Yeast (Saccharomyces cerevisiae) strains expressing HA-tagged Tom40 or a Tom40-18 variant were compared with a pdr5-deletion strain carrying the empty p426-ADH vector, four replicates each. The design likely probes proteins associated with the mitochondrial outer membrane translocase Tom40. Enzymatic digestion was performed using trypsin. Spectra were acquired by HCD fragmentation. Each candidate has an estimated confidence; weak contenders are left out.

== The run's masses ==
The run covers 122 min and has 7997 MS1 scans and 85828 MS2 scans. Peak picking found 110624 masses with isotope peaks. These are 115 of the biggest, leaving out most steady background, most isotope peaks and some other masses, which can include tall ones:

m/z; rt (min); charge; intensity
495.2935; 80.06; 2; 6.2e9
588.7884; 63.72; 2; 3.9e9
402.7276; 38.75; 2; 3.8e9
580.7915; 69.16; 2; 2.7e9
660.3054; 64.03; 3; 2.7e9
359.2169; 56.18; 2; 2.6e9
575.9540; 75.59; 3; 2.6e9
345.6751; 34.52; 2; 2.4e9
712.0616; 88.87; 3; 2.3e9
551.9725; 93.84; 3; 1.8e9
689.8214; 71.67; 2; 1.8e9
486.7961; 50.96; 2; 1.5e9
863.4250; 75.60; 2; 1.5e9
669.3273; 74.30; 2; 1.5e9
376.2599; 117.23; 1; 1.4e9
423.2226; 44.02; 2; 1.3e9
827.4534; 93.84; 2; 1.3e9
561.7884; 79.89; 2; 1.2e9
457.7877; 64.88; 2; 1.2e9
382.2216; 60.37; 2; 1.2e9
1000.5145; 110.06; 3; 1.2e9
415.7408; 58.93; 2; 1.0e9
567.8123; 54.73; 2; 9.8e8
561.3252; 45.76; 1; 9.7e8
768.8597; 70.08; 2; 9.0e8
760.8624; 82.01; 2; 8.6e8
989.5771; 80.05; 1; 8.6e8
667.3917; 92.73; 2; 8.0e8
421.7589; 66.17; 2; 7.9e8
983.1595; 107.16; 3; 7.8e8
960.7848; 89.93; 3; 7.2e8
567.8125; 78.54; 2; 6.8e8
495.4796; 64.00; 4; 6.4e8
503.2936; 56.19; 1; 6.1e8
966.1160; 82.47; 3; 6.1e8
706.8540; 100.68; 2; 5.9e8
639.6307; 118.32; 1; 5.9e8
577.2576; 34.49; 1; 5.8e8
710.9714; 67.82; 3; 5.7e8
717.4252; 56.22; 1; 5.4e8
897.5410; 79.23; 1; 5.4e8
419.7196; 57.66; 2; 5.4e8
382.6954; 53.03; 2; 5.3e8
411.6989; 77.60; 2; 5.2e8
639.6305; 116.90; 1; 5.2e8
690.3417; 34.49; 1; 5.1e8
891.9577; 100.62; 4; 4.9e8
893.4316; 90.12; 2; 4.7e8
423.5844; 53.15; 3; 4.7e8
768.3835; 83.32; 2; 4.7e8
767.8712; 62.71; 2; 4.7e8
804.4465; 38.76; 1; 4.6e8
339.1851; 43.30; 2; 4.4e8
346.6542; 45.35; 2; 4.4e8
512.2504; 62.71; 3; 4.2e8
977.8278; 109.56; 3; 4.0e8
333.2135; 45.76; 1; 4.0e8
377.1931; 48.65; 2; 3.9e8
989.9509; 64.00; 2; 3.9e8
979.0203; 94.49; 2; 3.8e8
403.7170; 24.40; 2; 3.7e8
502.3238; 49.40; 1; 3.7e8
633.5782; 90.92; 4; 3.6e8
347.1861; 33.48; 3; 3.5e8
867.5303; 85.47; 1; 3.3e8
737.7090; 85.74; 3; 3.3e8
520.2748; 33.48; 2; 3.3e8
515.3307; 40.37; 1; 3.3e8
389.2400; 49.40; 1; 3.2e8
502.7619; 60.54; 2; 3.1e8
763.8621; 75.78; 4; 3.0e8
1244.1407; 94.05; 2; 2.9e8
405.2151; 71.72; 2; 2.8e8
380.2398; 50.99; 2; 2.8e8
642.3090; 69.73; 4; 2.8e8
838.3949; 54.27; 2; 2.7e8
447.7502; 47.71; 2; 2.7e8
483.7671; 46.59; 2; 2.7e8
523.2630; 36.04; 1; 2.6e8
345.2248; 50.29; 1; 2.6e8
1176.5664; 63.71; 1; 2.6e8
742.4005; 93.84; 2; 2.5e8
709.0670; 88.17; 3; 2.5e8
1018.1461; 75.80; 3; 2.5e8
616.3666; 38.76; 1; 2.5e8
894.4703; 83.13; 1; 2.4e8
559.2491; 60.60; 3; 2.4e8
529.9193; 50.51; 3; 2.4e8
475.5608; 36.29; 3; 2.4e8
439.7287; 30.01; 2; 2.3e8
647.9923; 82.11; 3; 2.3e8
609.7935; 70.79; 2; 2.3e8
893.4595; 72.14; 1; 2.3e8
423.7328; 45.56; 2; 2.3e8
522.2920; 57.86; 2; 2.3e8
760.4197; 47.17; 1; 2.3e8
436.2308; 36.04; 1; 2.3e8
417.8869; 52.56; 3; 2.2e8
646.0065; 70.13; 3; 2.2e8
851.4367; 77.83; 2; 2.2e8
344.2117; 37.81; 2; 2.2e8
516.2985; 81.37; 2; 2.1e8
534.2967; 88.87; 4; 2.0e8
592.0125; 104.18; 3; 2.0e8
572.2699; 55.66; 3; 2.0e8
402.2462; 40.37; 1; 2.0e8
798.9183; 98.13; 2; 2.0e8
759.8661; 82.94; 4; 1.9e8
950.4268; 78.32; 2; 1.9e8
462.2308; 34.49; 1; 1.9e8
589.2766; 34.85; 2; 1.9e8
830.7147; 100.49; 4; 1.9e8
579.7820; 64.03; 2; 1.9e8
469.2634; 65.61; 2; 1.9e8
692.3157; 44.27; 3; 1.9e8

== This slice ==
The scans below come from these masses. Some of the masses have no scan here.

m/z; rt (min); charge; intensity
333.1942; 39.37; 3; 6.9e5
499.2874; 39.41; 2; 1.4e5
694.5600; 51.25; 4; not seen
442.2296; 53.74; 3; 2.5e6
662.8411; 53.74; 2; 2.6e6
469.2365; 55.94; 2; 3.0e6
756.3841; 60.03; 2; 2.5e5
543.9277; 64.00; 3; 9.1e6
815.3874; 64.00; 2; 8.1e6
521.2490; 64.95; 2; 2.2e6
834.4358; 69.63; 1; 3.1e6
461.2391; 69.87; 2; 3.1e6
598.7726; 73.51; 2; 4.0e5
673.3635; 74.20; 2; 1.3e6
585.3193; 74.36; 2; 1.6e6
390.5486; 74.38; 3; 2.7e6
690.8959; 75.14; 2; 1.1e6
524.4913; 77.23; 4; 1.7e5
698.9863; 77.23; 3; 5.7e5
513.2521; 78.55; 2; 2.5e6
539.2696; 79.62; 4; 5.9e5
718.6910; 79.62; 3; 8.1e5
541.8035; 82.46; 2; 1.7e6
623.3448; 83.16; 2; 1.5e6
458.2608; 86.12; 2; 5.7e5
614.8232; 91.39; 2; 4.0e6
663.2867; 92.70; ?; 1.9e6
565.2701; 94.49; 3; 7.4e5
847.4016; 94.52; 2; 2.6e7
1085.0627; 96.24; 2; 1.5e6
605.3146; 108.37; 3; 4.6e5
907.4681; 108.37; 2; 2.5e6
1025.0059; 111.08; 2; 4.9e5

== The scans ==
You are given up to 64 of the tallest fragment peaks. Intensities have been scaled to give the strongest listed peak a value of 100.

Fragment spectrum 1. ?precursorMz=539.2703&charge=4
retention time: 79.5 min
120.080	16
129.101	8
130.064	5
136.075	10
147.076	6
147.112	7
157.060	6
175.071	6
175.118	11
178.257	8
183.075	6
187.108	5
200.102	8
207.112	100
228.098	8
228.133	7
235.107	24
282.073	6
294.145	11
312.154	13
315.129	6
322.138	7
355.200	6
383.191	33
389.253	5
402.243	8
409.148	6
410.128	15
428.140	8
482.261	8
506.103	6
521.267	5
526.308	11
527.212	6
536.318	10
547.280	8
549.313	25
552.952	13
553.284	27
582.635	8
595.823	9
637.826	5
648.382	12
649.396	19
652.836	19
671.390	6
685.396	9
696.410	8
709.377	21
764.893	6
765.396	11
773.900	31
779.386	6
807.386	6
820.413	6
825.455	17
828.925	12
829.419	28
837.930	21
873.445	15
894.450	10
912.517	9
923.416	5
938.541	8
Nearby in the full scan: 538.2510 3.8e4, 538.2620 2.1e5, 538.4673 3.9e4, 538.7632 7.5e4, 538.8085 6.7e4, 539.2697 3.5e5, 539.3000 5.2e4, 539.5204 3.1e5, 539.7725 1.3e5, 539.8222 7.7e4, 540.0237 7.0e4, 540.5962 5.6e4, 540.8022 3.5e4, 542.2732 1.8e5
Candidate sequences: {"SFSSAQELNDHLEAVHLTR": 0.99}
Fragment assignments: {"a2": 207.112, "y13^2+": 773.900, "y14-17^2+": 829.419, "b2": 235.107, "y12^2+": 709.377, "y14^2+": 837.930, "y11^2+": 652.836, "y7": 825.455, "immonium F": 120.080, "y15^2+": 873.445, "y14-18^2+": 828.925, "y13-17^2+": 765.396, "y1": 175.118, "a3": 294.145, "y4": 526.308, "y10^2+": 595.823, "y6": 696.410, "int AQ": 200.102, "y15^3+": 582.635, "y8": 938.541, "int LN": 228.133, "b3": 322.138, "int SS-28": 147.076, "y13-18^2+": 764.893, "int SS-18": 157.060, "int SS": 175.071, "y3": 389.253}

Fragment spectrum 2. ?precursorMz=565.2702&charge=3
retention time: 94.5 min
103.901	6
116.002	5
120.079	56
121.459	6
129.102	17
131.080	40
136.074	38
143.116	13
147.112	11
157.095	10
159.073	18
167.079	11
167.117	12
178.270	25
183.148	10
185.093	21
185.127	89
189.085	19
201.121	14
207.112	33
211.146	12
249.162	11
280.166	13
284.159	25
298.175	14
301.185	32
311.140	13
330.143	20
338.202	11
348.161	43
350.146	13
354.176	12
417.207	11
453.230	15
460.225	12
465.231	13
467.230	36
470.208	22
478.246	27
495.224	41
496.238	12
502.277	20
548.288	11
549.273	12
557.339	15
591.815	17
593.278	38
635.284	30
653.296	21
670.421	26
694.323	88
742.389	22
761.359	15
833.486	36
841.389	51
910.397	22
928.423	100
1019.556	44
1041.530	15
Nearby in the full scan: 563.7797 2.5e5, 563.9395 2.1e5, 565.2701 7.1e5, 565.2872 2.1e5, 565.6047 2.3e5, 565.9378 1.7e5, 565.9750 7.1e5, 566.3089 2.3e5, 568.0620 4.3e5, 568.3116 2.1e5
Candidate sequences: {"SAPSYFISFTDETTK": 0.99}
Fragment assignments: {"y8": 928.423, "y6": 694.323, "immonium F": 120.079, "y7": 841.389, "int PSYF": 495.224, "a2": 131.080, "immonium Y": 136.074, "y5": 593.278, "b6-18": 635.284, "y4": 478.246, "b6": 653.296, "y1-18": 129.102, "y1": 147.112}

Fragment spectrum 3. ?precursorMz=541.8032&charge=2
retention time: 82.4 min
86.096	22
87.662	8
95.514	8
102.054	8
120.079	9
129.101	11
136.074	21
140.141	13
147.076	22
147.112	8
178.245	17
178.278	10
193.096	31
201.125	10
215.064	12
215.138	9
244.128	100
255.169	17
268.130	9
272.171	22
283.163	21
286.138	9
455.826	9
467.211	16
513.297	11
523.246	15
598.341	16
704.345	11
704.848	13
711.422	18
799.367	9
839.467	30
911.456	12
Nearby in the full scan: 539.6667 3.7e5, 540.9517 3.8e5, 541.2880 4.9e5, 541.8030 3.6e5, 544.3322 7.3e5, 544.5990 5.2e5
Candidate sequences: {"TIVHFLQPQ": 0.99}
Fragment assignments: {"y2": 244.128, "b7": 839.467, "immonium L/I": 86.096, "y1": 147.076, "b6": 711.422, "b5": 598.341, "b2": 215.138, "immonium F": 120.079}

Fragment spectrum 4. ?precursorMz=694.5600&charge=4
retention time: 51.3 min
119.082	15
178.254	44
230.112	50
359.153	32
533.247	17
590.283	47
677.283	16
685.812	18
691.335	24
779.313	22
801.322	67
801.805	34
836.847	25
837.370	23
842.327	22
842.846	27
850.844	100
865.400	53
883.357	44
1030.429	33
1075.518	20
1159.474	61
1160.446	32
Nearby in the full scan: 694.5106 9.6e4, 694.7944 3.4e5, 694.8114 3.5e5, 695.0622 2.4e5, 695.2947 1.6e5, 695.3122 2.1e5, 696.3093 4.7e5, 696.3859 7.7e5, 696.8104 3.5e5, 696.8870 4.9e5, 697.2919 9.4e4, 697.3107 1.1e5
Candidate sequences: {"HSDSYSNNETNHTNVPISSTGGTNNK": 0.60}
Fragment assignments: {"b15^2+": 850.844, "b14^2+": 801.322, "y9": 865.400, "y4-17^2+": 230.112, "y6": 590.283, "y7": 691.335, "b15-17^2+": 842.327, "y11": 1075.518}

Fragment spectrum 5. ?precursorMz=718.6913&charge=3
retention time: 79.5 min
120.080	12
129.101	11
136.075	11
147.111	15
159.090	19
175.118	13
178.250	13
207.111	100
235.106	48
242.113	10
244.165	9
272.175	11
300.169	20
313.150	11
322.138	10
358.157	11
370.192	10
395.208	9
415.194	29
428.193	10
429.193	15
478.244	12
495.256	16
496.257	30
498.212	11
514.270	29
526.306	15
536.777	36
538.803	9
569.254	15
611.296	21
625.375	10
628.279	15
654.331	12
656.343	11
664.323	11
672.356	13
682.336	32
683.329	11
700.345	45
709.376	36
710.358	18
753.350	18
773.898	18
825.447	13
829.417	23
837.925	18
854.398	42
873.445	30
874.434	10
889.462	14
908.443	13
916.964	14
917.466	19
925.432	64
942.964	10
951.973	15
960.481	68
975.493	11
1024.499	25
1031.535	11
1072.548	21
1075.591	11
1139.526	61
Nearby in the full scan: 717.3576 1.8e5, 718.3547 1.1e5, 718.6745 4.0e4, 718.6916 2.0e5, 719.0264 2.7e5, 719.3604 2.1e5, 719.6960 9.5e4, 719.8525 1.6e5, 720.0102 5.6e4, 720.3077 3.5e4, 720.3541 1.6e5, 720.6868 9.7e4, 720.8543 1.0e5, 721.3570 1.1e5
The same neutral mass as scan 1, at another charge and at about the same time. The peaks in common include that scan's b3, y1, y4, y7, y12^2+, y13^2+, y14^2+ and y15^2+.
Candidate sequences: {"SFSSAQELNDHLEAVHLTR": 0.99}
Fragment assignments: {"a2": 207.111, "y17^2+": 960.481, "b2": 235.106, "y12^2+": 709.376, "y15^2+": 873.445, "y14-17^2+": 829.417, "y16^2+ 13C": 917.466, "y14^2+": 837.925, "y13^2+": 773.898, "y4": 526.306, "y16^2+": 916.964, "y7": 825.447, "y16-17^2+": 908.443, "y1": 175.118, "immonium F": 120.080, "y9": 1075.591, "b3": 322.138, "y5": 625.375}

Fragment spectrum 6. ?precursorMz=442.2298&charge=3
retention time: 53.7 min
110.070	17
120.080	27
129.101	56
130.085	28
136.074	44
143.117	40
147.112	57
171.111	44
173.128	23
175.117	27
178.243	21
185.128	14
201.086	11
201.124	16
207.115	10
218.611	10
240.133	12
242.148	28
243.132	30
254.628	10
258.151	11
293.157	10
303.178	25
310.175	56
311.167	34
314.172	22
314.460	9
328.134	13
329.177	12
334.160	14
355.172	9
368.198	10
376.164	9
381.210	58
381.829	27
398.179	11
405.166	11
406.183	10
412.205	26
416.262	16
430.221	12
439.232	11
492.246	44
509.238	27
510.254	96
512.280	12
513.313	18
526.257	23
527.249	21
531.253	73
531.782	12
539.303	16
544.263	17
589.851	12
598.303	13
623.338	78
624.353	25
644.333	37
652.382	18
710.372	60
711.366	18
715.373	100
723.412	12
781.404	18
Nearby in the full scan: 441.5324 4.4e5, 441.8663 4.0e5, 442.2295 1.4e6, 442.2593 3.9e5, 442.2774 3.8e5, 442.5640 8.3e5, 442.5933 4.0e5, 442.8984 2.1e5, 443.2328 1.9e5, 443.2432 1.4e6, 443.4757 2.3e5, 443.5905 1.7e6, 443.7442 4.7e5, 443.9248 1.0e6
Candidate sequences: {"EKATNASLEAYK": 0.99}
Fragment assignments: {"y4": 510.254, "y5": 623.338, "y6": 710.372, "y3": 381.210, "y1": 147.112, "y1-18": 129.101, "y2": 310.175, "y4-18": 492.246, "immonium Y": 136.074, "b3-18": 311.167, "int LE": 243.132, "y1-17": 130.085, "b5-18": 526.257, "int SL-28": 173.128, "b5-17": 527.249, "y7": 781.404, "b5": 544.263, "int SL": 201.124, "b2-18": 240.133, "b4": 430.221, "b3": 329.177, "int EA": 201.086}

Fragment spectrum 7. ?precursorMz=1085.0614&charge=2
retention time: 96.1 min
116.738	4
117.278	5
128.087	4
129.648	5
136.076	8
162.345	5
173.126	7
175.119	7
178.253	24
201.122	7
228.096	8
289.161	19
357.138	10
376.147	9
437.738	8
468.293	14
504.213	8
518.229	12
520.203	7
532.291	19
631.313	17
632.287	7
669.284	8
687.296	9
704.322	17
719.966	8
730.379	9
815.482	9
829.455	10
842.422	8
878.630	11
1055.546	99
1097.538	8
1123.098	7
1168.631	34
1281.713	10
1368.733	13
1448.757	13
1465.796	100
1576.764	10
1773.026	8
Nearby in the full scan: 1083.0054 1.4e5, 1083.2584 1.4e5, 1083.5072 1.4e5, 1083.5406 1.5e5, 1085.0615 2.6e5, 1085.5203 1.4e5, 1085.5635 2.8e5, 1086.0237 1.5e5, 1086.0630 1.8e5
Candidate sequences: {"SLSSSNQPSLLPEVVLNDNR": 0.99}
Fragment assignments: {"y13": 1465.796, "y9": 1055.546, "y10": 1168.631, "y2": 289.161, "y5": 631.313, "b7": 704.322, "y13-17": 1448.757, "y12": 1368.733, "y4": 518.229, "y11": 1281.713, "y7": 829.455, "int SSSN": 376.147, "y6": 730.379, "b7-17": 687.296, "b11-17": 1097.538, "b2": 201.122, "y1": 175.119, "a2": 173.126}

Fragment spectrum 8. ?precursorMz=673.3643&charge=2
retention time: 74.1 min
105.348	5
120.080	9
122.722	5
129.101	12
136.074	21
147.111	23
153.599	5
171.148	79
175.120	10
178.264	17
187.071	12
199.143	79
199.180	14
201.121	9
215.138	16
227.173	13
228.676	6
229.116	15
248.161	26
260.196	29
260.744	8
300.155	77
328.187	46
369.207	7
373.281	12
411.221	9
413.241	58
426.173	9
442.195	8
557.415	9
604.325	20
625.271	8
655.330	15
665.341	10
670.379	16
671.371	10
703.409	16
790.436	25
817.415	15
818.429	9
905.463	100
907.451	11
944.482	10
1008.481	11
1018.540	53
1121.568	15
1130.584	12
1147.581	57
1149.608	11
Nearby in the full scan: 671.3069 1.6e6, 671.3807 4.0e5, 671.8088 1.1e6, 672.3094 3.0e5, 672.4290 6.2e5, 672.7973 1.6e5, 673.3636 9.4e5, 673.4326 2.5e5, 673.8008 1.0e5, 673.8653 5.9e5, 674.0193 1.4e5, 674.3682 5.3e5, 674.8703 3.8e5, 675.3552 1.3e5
Candidate sequences: {"VVELN(deam)SVNEITK": 0.99}
Fragment assignments: {"y8": 905.463, "a2": 171.148, "b2": 199.143, "y10": 1147.581, "y9": 1018.540, "b3": 328.187, "y2": 248.161, "y7": 790.436, "y1": 147.111, "y5": 604.325, "y6": 703.409, "int IT": 215.138, "y1-18": 129.101}

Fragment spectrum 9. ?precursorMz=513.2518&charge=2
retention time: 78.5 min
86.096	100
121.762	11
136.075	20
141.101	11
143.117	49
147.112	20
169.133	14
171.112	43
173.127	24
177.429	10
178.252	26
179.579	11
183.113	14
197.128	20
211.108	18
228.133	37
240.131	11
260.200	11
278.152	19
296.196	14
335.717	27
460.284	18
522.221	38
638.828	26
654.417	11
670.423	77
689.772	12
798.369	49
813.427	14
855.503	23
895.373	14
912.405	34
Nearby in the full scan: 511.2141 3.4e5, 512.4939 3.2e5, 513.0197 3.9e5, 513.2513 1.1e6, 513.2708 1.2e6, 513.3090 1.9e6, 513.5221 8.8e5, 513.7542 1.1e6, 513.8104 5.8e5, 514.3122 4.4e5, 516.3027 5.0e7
Candidate sequences: {"INYLDEMK": 0.99}
Fragment assignments: {"immonium L/I": 86.096, "y6": 798.369, "y4": 522.221, "b2": 228.133, "y7": 912.405, "immonium Y": 136.075, "y1": 147.112, "y2": 278.152, "b2-17": 211.108, "y7-17": 895.373}

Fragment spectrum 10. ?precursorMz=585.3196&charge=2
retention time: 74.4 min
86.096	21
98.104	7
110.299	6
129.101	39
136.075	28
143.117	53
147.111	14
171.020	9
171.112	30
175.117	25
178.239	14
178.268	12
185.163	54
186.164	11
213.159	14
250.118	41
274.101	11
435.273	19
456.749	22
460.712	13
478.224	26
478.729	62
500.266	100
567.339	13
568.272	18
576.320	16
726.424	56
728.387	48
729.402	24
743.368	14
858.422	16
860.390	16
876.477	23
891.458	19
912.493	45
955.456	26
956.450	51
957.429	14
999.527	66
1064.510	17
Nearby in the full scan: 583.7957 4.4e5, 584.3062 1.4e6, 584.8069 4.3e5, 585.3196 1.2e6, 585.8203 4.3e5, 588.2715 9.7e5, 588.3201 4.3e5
Candidate sequences: {"GLSGEYKFLR": 0.98}
Fragment assignments: {"y8^2+": 500.266, "y8": 999.527, "y5": 726.424, "a2": 143.117, "y7": 912.493, "b2": 171.112, "immonium Y": 136.075, "y1": 175.117, "y7^2+": 456.749, "immonium L/I": 86.096, "y3": 435.273, "int EYKF": 568.272, "precursor-18^2+": 576.320, "int SGE": 274.101}

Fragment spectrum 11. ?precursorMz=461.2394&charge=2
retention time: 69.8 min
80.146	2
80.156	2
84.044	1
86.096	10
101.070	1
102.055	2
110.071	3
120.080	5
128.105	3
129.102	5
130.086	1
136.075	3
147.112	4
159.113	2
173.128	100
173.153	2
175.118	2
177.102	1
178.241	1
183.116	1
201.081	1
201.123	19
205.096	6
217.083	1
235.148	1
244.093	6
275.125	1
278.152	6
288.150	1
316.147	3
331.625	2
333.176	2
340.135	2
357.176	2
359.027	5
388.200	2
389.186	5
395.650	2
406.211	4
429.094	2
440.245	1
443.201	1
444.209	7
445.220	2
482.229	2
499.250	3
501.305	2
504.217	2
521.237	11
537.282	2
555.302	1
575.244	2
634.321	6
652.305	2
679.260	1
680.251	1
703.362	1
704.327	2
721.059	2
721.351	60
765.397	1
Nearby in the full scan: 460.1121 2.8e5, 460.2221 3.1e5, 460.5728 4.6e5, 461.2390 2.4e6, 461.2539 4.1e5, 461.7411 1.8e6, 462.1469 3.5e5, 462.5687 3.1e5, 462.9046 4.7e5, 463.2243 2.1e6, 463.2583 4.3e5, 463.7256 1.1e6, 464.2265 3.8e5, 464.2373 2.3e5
Candidate sequences: {"SISLDQMK": 0.99}
Fragment assignments: {"a2": 173.128, "y6": 721.351, "b2": 201.123, "y4": 521.237, "immonium L/I": 86.096, "int SLDQ": 444.209, "int DQ": 244.093, "y5": 634.321, "y2": 278.152, "y1-18": 129.102, "y3-17": 389.186, "y3": 406.211, "y1": 147.112, "int SLD": 316.147, "y3-18": 388.200, "y6-17": 704.327, "int LDQ": 357.176, "immonium Q": 101.070, "y1-17": 130.086, "immonium Q-17": 84.044}

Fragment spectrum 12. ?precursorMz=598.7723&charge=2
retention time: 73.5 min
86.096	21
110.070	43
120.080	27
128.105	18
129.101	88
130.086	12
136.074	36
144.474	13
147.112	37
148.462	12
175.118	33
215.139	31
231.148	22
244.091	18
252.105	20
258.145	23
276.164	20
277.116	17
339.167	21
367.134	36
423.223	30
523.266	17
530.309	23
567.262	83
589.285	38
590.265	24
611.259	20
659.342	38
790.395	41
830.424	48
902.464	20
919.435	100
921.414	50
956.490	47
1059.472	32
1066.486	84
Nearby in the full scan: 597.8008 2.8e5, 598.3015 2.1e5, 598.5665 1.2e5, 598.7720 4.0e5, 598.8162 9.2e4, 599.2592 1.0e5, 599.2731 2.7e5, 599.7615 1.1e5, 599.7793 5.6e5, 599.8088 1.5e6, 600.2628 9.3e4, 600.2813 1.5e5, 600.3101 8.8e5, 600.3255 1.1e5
Candidate sequences: {"HNDPFYFEK": 0.99}
Fragment assignments: {"y1-18": 129.101, "immonium H": 110.070, "y1": 147.112, "b3": 367.134, "immonium Y": 136.074, "y8": 1059.472, "y3": 423.223, "immonium F": 120.080, "precursor-17^2+": 590.265, "y2-18": 258.145, "b5": 611.259, "b2": 252.105, "y1-17": 130.086}

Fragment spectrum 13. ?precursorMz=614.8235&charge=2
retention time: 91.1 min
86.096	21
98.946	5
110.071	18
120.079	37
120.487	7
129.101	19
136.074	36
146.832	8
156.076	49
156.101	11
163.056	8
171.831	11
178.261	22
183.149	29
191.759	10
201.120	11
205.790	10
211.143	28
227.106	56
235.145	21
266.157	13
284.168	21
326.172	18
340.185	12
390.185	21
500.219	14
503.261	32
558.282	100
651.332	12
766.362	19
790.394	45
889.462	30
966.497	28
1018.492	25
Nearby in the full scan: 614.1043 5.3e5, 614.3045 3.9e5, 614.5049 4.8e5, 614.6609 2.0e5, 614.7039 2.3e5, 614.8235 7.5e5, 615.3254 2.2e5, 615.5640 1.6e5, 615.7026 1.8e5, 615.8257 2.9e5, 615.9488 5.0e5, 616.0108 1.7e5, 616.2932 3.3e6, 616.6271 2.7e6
Candidate sequences: {"LPEVC[+71.0371]ILYAH": 0.90}
Fragment assignments: {"y9^2+": 558.282, "y1": 156.076, "y6": 790.394, "immonium Y": 136.074, "y4": 503.261, "y7": 889.462, "a2": 183.149, "b2": 211.143, "y8": 1018.492, "immonium L/I": 86.096, "immonium H": 110.071, "int PEV": 326.172, "int PEVC[+71.0371]": 500.219, "b3": 340.185}

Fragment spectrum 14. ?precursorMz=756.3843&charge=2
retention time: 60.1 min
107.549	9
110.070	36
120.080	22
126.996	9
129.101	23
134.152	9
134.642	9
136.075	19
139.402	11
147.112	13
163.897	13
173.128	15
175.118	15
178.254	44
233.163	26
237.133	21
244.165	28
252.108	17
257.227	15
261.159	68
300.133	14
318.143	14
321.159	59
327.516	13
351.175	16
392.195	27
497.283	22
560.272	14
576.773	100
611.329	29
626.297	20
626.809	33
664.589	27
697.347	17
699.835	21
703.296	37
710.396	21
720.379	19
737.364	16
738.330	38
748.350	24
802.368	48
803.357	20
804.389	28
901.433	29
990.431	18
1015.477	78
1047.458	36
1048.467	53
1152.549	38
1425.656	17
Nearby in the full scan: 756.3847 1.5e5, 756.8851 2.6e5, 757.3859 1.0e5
Candidate sequences: {"LFVHNVVC[+71.0371]HAC[+71.0371]K": 0.90}
Fragment assignments: {"y9^2+": 576.773, "y8": 1015.477, "b2": 261.159, "y2": 321.159, "y6": 802.368, "y9": 1152.549, "y5": 703.296, "immonium H": 110.070, "b5": 611.329, "y7": 901.433, "y3": 392.195, "a2": 233.163, "y1-18": 129.101, "immonium F": 120.080, "b4": 497.283, "y11^2+": 699.835, "b6": 710.396, "int VH": 237.133, "y10^2+": 626.297, "int HN": 252.108, "int VHN": 351.175, "y1": 147.112}

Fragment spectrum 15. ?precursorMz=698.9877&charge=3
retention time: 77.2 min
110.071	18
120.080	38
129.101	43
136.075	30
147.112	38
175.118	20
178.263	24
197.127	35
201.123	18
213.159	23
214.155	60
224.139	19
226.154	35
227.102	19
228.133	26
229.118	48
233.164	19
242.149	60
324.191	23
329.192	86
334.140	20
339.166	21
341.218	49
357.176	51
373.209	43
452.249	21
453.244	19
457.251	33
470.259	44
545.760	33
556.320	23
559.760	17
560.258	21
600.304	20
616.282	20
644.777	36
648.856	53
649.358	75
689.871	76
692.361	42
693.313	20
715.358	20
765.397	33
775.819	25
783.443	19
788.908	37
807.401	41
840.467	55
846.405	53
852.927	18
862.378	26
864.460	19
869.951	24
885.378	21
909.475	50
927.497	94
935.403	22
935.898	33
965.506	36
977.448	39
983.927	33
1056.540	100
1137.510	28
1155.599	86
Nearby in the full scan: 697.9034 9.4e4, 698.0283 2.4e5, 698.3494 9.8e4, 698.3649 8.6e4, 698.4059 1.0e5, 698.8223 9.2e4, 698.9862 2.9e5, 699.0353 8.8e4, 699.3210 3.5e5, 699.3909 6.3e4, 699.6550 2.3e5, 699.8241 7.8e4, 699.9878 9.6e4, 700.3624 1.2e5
Candidate sequences: {"KPTAFFDC[+71.0371]HMMVENPEK": 0.90}
Fragment assignments: {"y7": 846.405, "y1-18": 129.101, "y3": 373.209, "b7": 807.401, "y8": 977.448, "y1": 147.112, "immonium F": 120.080, "y10^2+": 644.777, "b2": 226.154, "y16^2+": 983.927, "y15^2+ 13C": 935.898, "y12^2+": 775.819, "y15^2+": 935.403, "b9^2+ 13C": 560.258, "y5": 616.282, "precursor-17^3+": 693.313, "y6": 715.358, "immonium H": 110.071, "b9^2+": 559.760}

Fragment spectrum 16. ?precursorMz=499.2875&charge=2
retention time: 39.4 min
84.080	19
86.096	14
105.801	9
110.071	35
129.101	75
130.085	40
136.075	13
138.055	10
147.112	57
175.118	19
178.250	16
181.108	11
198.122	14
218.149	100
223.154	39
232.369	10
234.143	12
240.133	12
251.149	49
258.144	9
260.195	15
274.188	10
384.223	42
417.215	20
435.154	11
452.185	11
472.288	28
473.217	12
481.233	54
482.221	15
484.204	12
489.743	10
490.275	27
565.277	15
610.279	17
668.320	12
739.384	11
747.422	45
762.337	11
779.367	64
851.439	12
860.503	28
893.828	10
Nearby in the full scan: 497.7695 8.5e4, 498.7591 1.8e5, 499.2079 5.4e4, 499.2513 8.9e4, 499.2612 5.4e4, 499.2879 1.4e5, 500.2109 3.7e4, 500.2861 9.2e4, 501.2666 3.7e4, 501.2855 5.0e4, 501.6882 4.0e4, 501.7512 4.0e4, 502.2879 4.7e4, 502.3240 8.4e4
Candidate sequences: {"HLTEEKLK": 0.98}
Fragment assignments: {"y1-18": 129.101, "y1": 147.112, "b4": 481.233, "b2": 251.149, "y6": 747.422, "y1-17": 130.085, "a2": 223.154, "immonium H": 110.071, "y7": 860.503, "precursor-18^2+": 490.275, "immonium K-17": 84.080, "b5": 610.279, "y2": 260.195, "immonium L/I": 86.096, "int LTEE": 473.217}

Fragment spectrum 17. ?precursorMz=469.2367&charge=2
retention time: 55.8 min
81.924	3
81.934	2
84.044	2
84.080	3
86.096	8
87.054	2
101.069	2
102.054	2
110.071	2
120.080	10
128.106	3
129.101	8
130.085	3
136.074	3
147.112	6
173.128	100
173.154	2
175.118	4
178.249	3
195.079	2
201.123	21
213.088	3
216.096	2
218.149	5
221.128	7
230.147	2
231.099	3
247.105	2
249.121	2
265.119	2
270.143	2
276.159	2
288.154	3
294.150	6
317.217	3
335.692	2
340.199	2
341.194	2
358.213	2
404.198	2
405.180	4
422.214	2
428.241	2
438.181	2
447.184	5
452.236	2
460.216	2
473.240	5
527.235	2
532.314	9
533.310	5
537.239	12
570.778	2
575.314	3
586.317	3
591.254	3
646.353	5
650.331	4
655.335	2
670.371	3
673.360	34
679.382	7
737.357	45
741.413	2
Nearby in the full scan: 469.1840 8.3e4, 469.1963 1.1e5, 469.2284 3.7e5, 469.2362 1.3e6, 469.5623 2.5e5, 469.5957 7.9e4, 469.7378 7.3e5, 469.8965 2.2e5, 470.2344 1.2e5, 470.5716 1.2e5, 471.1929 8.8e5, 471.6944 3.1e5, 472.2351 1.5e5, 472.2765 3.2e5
Relative to scan 11, the neutral mass is about 15.99 Da heavier. Shared peaks include scan 11's b2 and y1. Moved by the same mass: scan 11's y2 to 294.150, y3 to 422.214, y4 to 537.239, y6 to 737.357.
Candidate sequences: {"SISLDQM(ox)K": 0.99}
Fragment assignments: {"a2": 173.128, "y6": 737.357, "y6-64": 673.360, "b2": 201.123, "y4": 537.239, "immonium L/I": 86.096, "y1-18": 129.101, "y2": 294.150, "y1": 147.112, "y4-64": 473.240, "y3-17": 405.180, "b3": 288.154, "immonium K-17": 84.080, "y1-17": 130.085, "y3": 422.214, "y3-18": 404.198, "b3-18": 270.143, "immonium Q-17": 84.044}

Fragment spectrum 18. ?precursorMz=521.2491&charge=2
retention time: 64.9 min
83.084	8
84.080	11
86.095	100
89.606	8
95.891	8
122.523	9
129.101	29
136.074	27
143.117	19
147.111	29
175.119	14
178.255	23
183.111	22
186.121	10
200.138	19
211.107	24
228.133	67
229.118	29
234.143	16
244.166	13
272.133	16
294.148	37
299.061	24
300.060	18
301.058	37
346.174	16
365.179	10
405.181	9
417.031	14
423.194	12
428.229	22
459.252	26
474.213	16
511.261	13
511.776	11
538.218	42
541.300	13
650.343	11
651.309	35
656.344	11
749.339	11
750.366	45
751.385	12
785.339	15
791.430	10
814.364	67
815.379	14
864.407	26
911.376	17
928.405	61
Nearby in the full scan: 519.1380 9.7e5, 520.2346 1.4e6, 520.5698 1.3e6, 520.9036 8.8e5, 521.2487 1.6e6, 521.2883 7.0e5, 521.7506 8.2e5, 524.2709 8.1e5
Against scan 9, this peptide measures about 15.99 Da heavier. Shared peaks include scan 9's b2 and y1. Moved by the same mass: scan 9's y2 to 294.148, y4 to 538.218, y6 to 814.364, y7 to 928.405.
Candidate sequences: {"INYLDEM(ox)K": 0.99}
Fragment assignments: {"immonium L/I": 86.095, "y6": 814.364, "b2": 228.133, "y7": 928.405, "y6-64": 750.366, "y4": 538.218, "y2": 294.148, "y5": 651.309, "y1-18": 129.101, "int LD": 229.118, "y1": 147.111, "immonium Y": 136.074, "y7-64": 864.407, "b2-17": 211.107, "a2": 200.138, "y7-17": 911.376, "y3": 423.194, "immonium K-17": 84.080, "y3-18": 405.181}

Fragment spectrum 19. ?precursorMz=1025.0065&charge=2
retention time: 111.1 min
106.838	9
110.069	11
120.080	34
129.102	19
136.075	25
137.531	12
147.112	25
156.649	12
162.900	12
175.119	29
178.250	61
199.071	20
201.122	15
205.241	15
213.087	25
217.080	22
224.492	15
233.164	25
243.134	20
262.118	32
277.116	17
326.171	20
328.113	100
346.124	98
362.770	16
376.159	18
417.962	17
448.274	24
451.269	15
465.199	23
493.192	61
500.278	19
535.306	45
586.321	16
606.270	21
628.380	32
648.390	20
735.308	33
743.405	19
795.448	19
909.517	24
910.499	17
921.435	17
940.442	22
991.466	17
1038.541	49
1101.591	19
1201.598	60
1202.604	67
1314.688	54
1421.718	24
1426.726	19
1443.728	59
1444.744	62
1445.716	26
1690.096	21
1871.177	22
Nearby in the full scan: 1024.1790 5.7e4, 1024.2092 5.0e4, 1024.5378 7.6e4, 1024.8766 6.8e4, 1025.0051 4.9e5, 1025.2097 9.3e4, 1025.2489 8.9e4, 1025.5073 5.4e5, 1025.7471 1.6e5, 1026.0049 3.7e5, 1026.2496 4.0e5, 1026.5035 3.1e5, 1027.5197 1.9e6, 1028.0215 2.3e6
Candidate sequences: {"DTEFIELYENFLSTTVK": 0.99}
Fragment assignments: {"b3-18": 328.113, "b3": 346.124, "y10 13C": 1202.604, "b4": 493.192, "y10": 1201.598, "y12": 1443.728, "y11": 1314.688, "y9": 1038.541, "y5": 535.306, "immonium F": 120.080, "b6": 735.308, "int NF": 262.118, "immonium Y": 136.075, "y1": 147.112, "y4": 448.274, "y8": 909.517, "b2": 217.080, "b5": 606.270, "b2-18": 199.071, "y6": 648.390, "int IE": 243.134, "y12-17": 1426.726, "y1-18": 129.102, "y7": 795.448, "int EF": 277.116, "int LS": 201.122}

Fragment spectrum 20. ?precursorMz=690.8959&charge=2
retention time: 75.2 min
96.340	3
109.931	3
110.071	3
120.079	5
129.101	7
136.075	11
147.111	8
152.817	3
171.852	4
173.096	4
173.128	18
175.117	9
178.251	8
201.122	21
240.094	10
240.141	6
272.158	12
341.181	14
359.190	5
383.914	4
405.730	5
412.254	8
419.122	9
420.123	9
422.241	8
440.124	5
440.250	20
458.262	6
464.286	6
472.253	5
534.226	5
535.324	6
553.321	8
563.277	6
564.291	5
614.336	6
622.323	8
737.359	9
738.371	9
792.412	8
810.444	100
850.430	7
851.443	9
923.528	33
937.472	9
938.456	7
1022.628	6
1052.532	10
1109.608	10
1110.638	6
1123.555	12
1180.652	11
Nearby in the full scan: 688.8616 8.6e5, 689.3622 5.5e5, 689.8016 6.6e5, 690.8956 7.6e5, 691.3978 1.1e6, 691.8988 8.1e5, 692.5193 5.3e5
Candidate sequences: {"SLASVLPVAASHTK": 0.99}
Fragment assignments: {"y8": 810.444, "y9": 923.528, "b2": 201.122, "b5-18": 440.250, "a2": 173.128, "b4-18": 341.181, "b3": 272.158, "y12": 1180.652, "y1": 147.111, "y1-18": 129.101, "b5": 458.262, "y6": 614.336, "y4": 472.253, "y8^2+": 405.730, "b4": 359.190, "immonium H": 110.071}

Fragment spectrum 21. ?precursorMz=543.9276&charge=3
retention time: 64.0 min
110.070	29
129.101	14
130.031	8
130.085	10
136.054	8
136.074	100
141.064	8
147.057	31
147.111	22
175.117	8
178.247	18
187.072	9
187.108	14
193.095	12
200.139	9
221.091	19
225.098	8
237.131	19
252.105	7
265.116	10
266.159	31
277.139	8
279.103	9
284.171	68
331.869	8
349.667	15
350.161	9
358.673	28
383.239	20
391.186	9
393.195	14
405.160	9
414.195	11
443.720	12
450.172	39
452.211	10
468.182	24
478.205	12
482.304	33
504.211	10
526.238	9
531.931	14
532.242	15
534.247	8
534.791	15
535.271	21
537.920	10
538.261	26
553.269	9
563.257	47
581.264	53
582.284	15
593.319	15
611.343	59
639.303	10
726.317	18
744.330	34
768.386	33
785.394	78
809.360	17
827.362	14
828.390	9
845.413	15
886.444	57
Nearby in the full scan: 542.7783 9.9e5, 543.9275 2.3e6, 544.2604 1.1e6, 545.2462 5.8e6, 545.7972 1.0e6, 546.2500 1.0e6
Candidate sequences: {"ESHNLYTC[+71.0371]EVVHK": 0.90}
Fragment assignments: {"immonium Y": 136.074, "y6": 785.394, "y2": 284.171, "y5": 611.343, "y7": 886.444, "b5": 581.264, "b5-18": 563.257, "b4-18": 450.172, "b6": 744.330, "y4": 482.304, "y2-18": 266.159, "immonium H": 110.070, "precursor-17^3+": 538.261, "b4": 468.182, "y1": 147.111, "y3": 383.239, "int VH": 237.131, "b6-18": 726.317, "b7-18": 827.362, "y1-18": 129.101, "y6^2+": 393.195, "y7^2+": 443.720, "b7-18^2+": 414.195, "int TC[+71.0371]EV": 504.211, "int YT": 265.116, "precursor-18^3+": 537.920, "y1-17": 130.085, "a5": 553.269, "int SH": 225.098, "int HN": 252.105}

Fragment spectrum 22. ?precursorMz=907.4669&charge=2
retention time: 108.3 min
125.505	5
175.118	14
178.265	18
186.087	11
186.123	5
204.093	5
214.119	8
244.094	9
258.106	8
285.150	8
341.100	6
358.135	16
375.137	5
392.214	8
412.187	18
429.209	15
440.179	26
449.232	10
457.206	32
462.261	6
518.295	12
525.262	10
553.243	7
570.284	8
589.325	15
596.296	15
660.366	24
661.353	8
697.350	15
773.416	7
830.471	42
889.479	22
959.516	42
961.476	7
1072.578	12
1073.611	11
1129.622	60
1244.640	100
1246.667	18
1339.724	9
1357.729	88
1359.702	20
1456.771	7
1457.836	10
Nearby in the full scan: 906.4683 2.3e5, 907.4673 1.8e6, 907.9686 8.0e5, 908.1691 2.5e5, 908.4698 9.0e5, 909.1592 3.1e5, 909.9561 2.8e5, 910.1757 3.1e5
Candidate sequences: {"GDANVIDGLEGLAATIER": 0.99}
Fragment assignments: {"y12": 1244.640, "y13": 1357.729, "y11": 1129.622, "y8": 830.471, "y9": 959.516, "b5": 457.206, "b5-17": 440.179, "y6": 660.366, "b4": 358.135, "y5": 589.325, "a5": 429.209, "y1": 175.118, "y4": 518.295, "int AN": 186.087, "b3": 244.094, "y13-18": 1339.724, "b6": 570.284, "int NV": 214.119, "int NV-28": 186.123}

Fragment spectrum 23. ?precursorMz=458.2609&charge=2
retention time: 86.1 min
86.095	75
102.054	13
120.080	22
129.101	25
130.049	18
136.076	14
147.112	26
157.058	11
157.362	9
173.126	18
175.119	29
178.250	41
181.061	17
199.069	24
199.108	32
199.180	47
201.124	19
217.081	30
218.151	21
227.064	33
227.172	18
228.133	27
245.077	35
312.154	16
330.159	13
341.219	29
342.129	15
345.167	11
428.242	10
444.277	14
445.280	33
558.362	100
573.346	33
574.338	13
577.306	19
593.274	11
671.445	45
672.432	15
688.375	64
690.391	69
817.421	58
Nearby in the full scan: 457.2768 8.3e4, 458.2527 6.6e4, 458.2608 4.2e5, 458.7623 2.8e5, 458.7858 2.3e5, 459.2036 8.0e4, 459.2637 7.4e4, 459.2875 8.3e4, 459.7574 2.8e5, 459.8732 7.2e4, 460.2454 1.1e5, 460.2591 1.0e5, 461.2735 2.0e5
Candidate sequences: {"EDIILNAK": 0.98}
Fragment assignments: {"y5": 558.362, "immonium L/I": 86.095, "y6": 671.445, "b2": 245.077, "y4": 445.280, "b2-18": 227.064, "a2": 217.081, "int ILN": 341.219, "y1": 147.112, "y1-18": 129.101, "y2": 218.151, "y2-17": 201.124, "a1": 102.054}

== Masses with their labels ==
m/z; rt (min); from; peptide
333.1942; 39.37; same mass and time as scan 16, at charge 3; HLTEEKLK
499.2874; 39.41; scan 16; HLTEEKLK
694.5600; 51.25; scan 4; HSDSYSNNETNHTNVPISSTGGTNNK (uncertain)
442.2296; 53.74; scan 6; EKATNASLEAYK
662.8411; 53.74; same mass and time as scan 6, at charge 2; EKATNASLEAYK
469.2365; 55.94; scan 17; SISLDQM(ox)K
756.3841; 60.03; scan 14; LFVHNVVC[+71.0371]HAC[+71.0371]K
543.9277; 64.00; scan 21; ESHNLYTC[+71.0371]EVVHK
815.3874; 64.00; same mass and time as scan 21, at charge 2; ESHNLYTC[+71.0371]EVVHK
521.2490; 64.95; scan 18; INYLDEM(ox)K
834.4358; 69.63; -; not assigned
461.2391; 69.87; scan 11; SISLDQMK
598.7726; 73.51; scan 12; HNDPFYFEK
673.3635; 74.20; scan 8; VVELN(deam)SVNEITK
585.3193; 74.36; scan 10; GLSGEYKFLR
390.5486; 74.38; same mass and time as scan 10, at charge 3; GLSGEYKFLR
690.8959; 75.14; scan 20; SLASVLPVAASHTK
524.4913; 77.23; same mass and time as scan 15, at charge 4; KPTAFFDC[+71.0371]HMMVENPEK
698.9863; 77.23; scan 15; KPTAFFDC[+71.0371]HMMVENPEK
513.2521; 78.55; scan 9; INYLDEMK
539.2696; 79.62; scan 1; SFSSAQELNDHLEAVHLTR
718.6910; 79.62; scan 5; SFSSAQELNDHLEAVHLTR
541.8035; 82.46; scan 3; TIVHFLQPQ
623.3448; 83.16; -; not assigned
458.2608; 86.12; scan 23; EDIILNAK
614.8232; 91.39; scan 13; LPEVC[+71.0371]ILYAH
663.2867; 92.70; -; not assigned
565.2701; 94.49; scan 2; SAPSYFISFTDETTK
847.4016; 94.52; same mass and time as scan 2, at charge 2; SAPSYFISFTDETTK
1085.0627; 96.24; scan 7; SLSSSNQPSLLPEVVLNDNR
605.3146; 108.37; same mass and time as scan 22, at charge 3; GDANVIDGLEGLAATIER
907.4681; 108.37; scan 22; GDANVIDGLEGLAATIER
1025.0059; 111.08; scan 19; DTEFIELYENFLSTTVK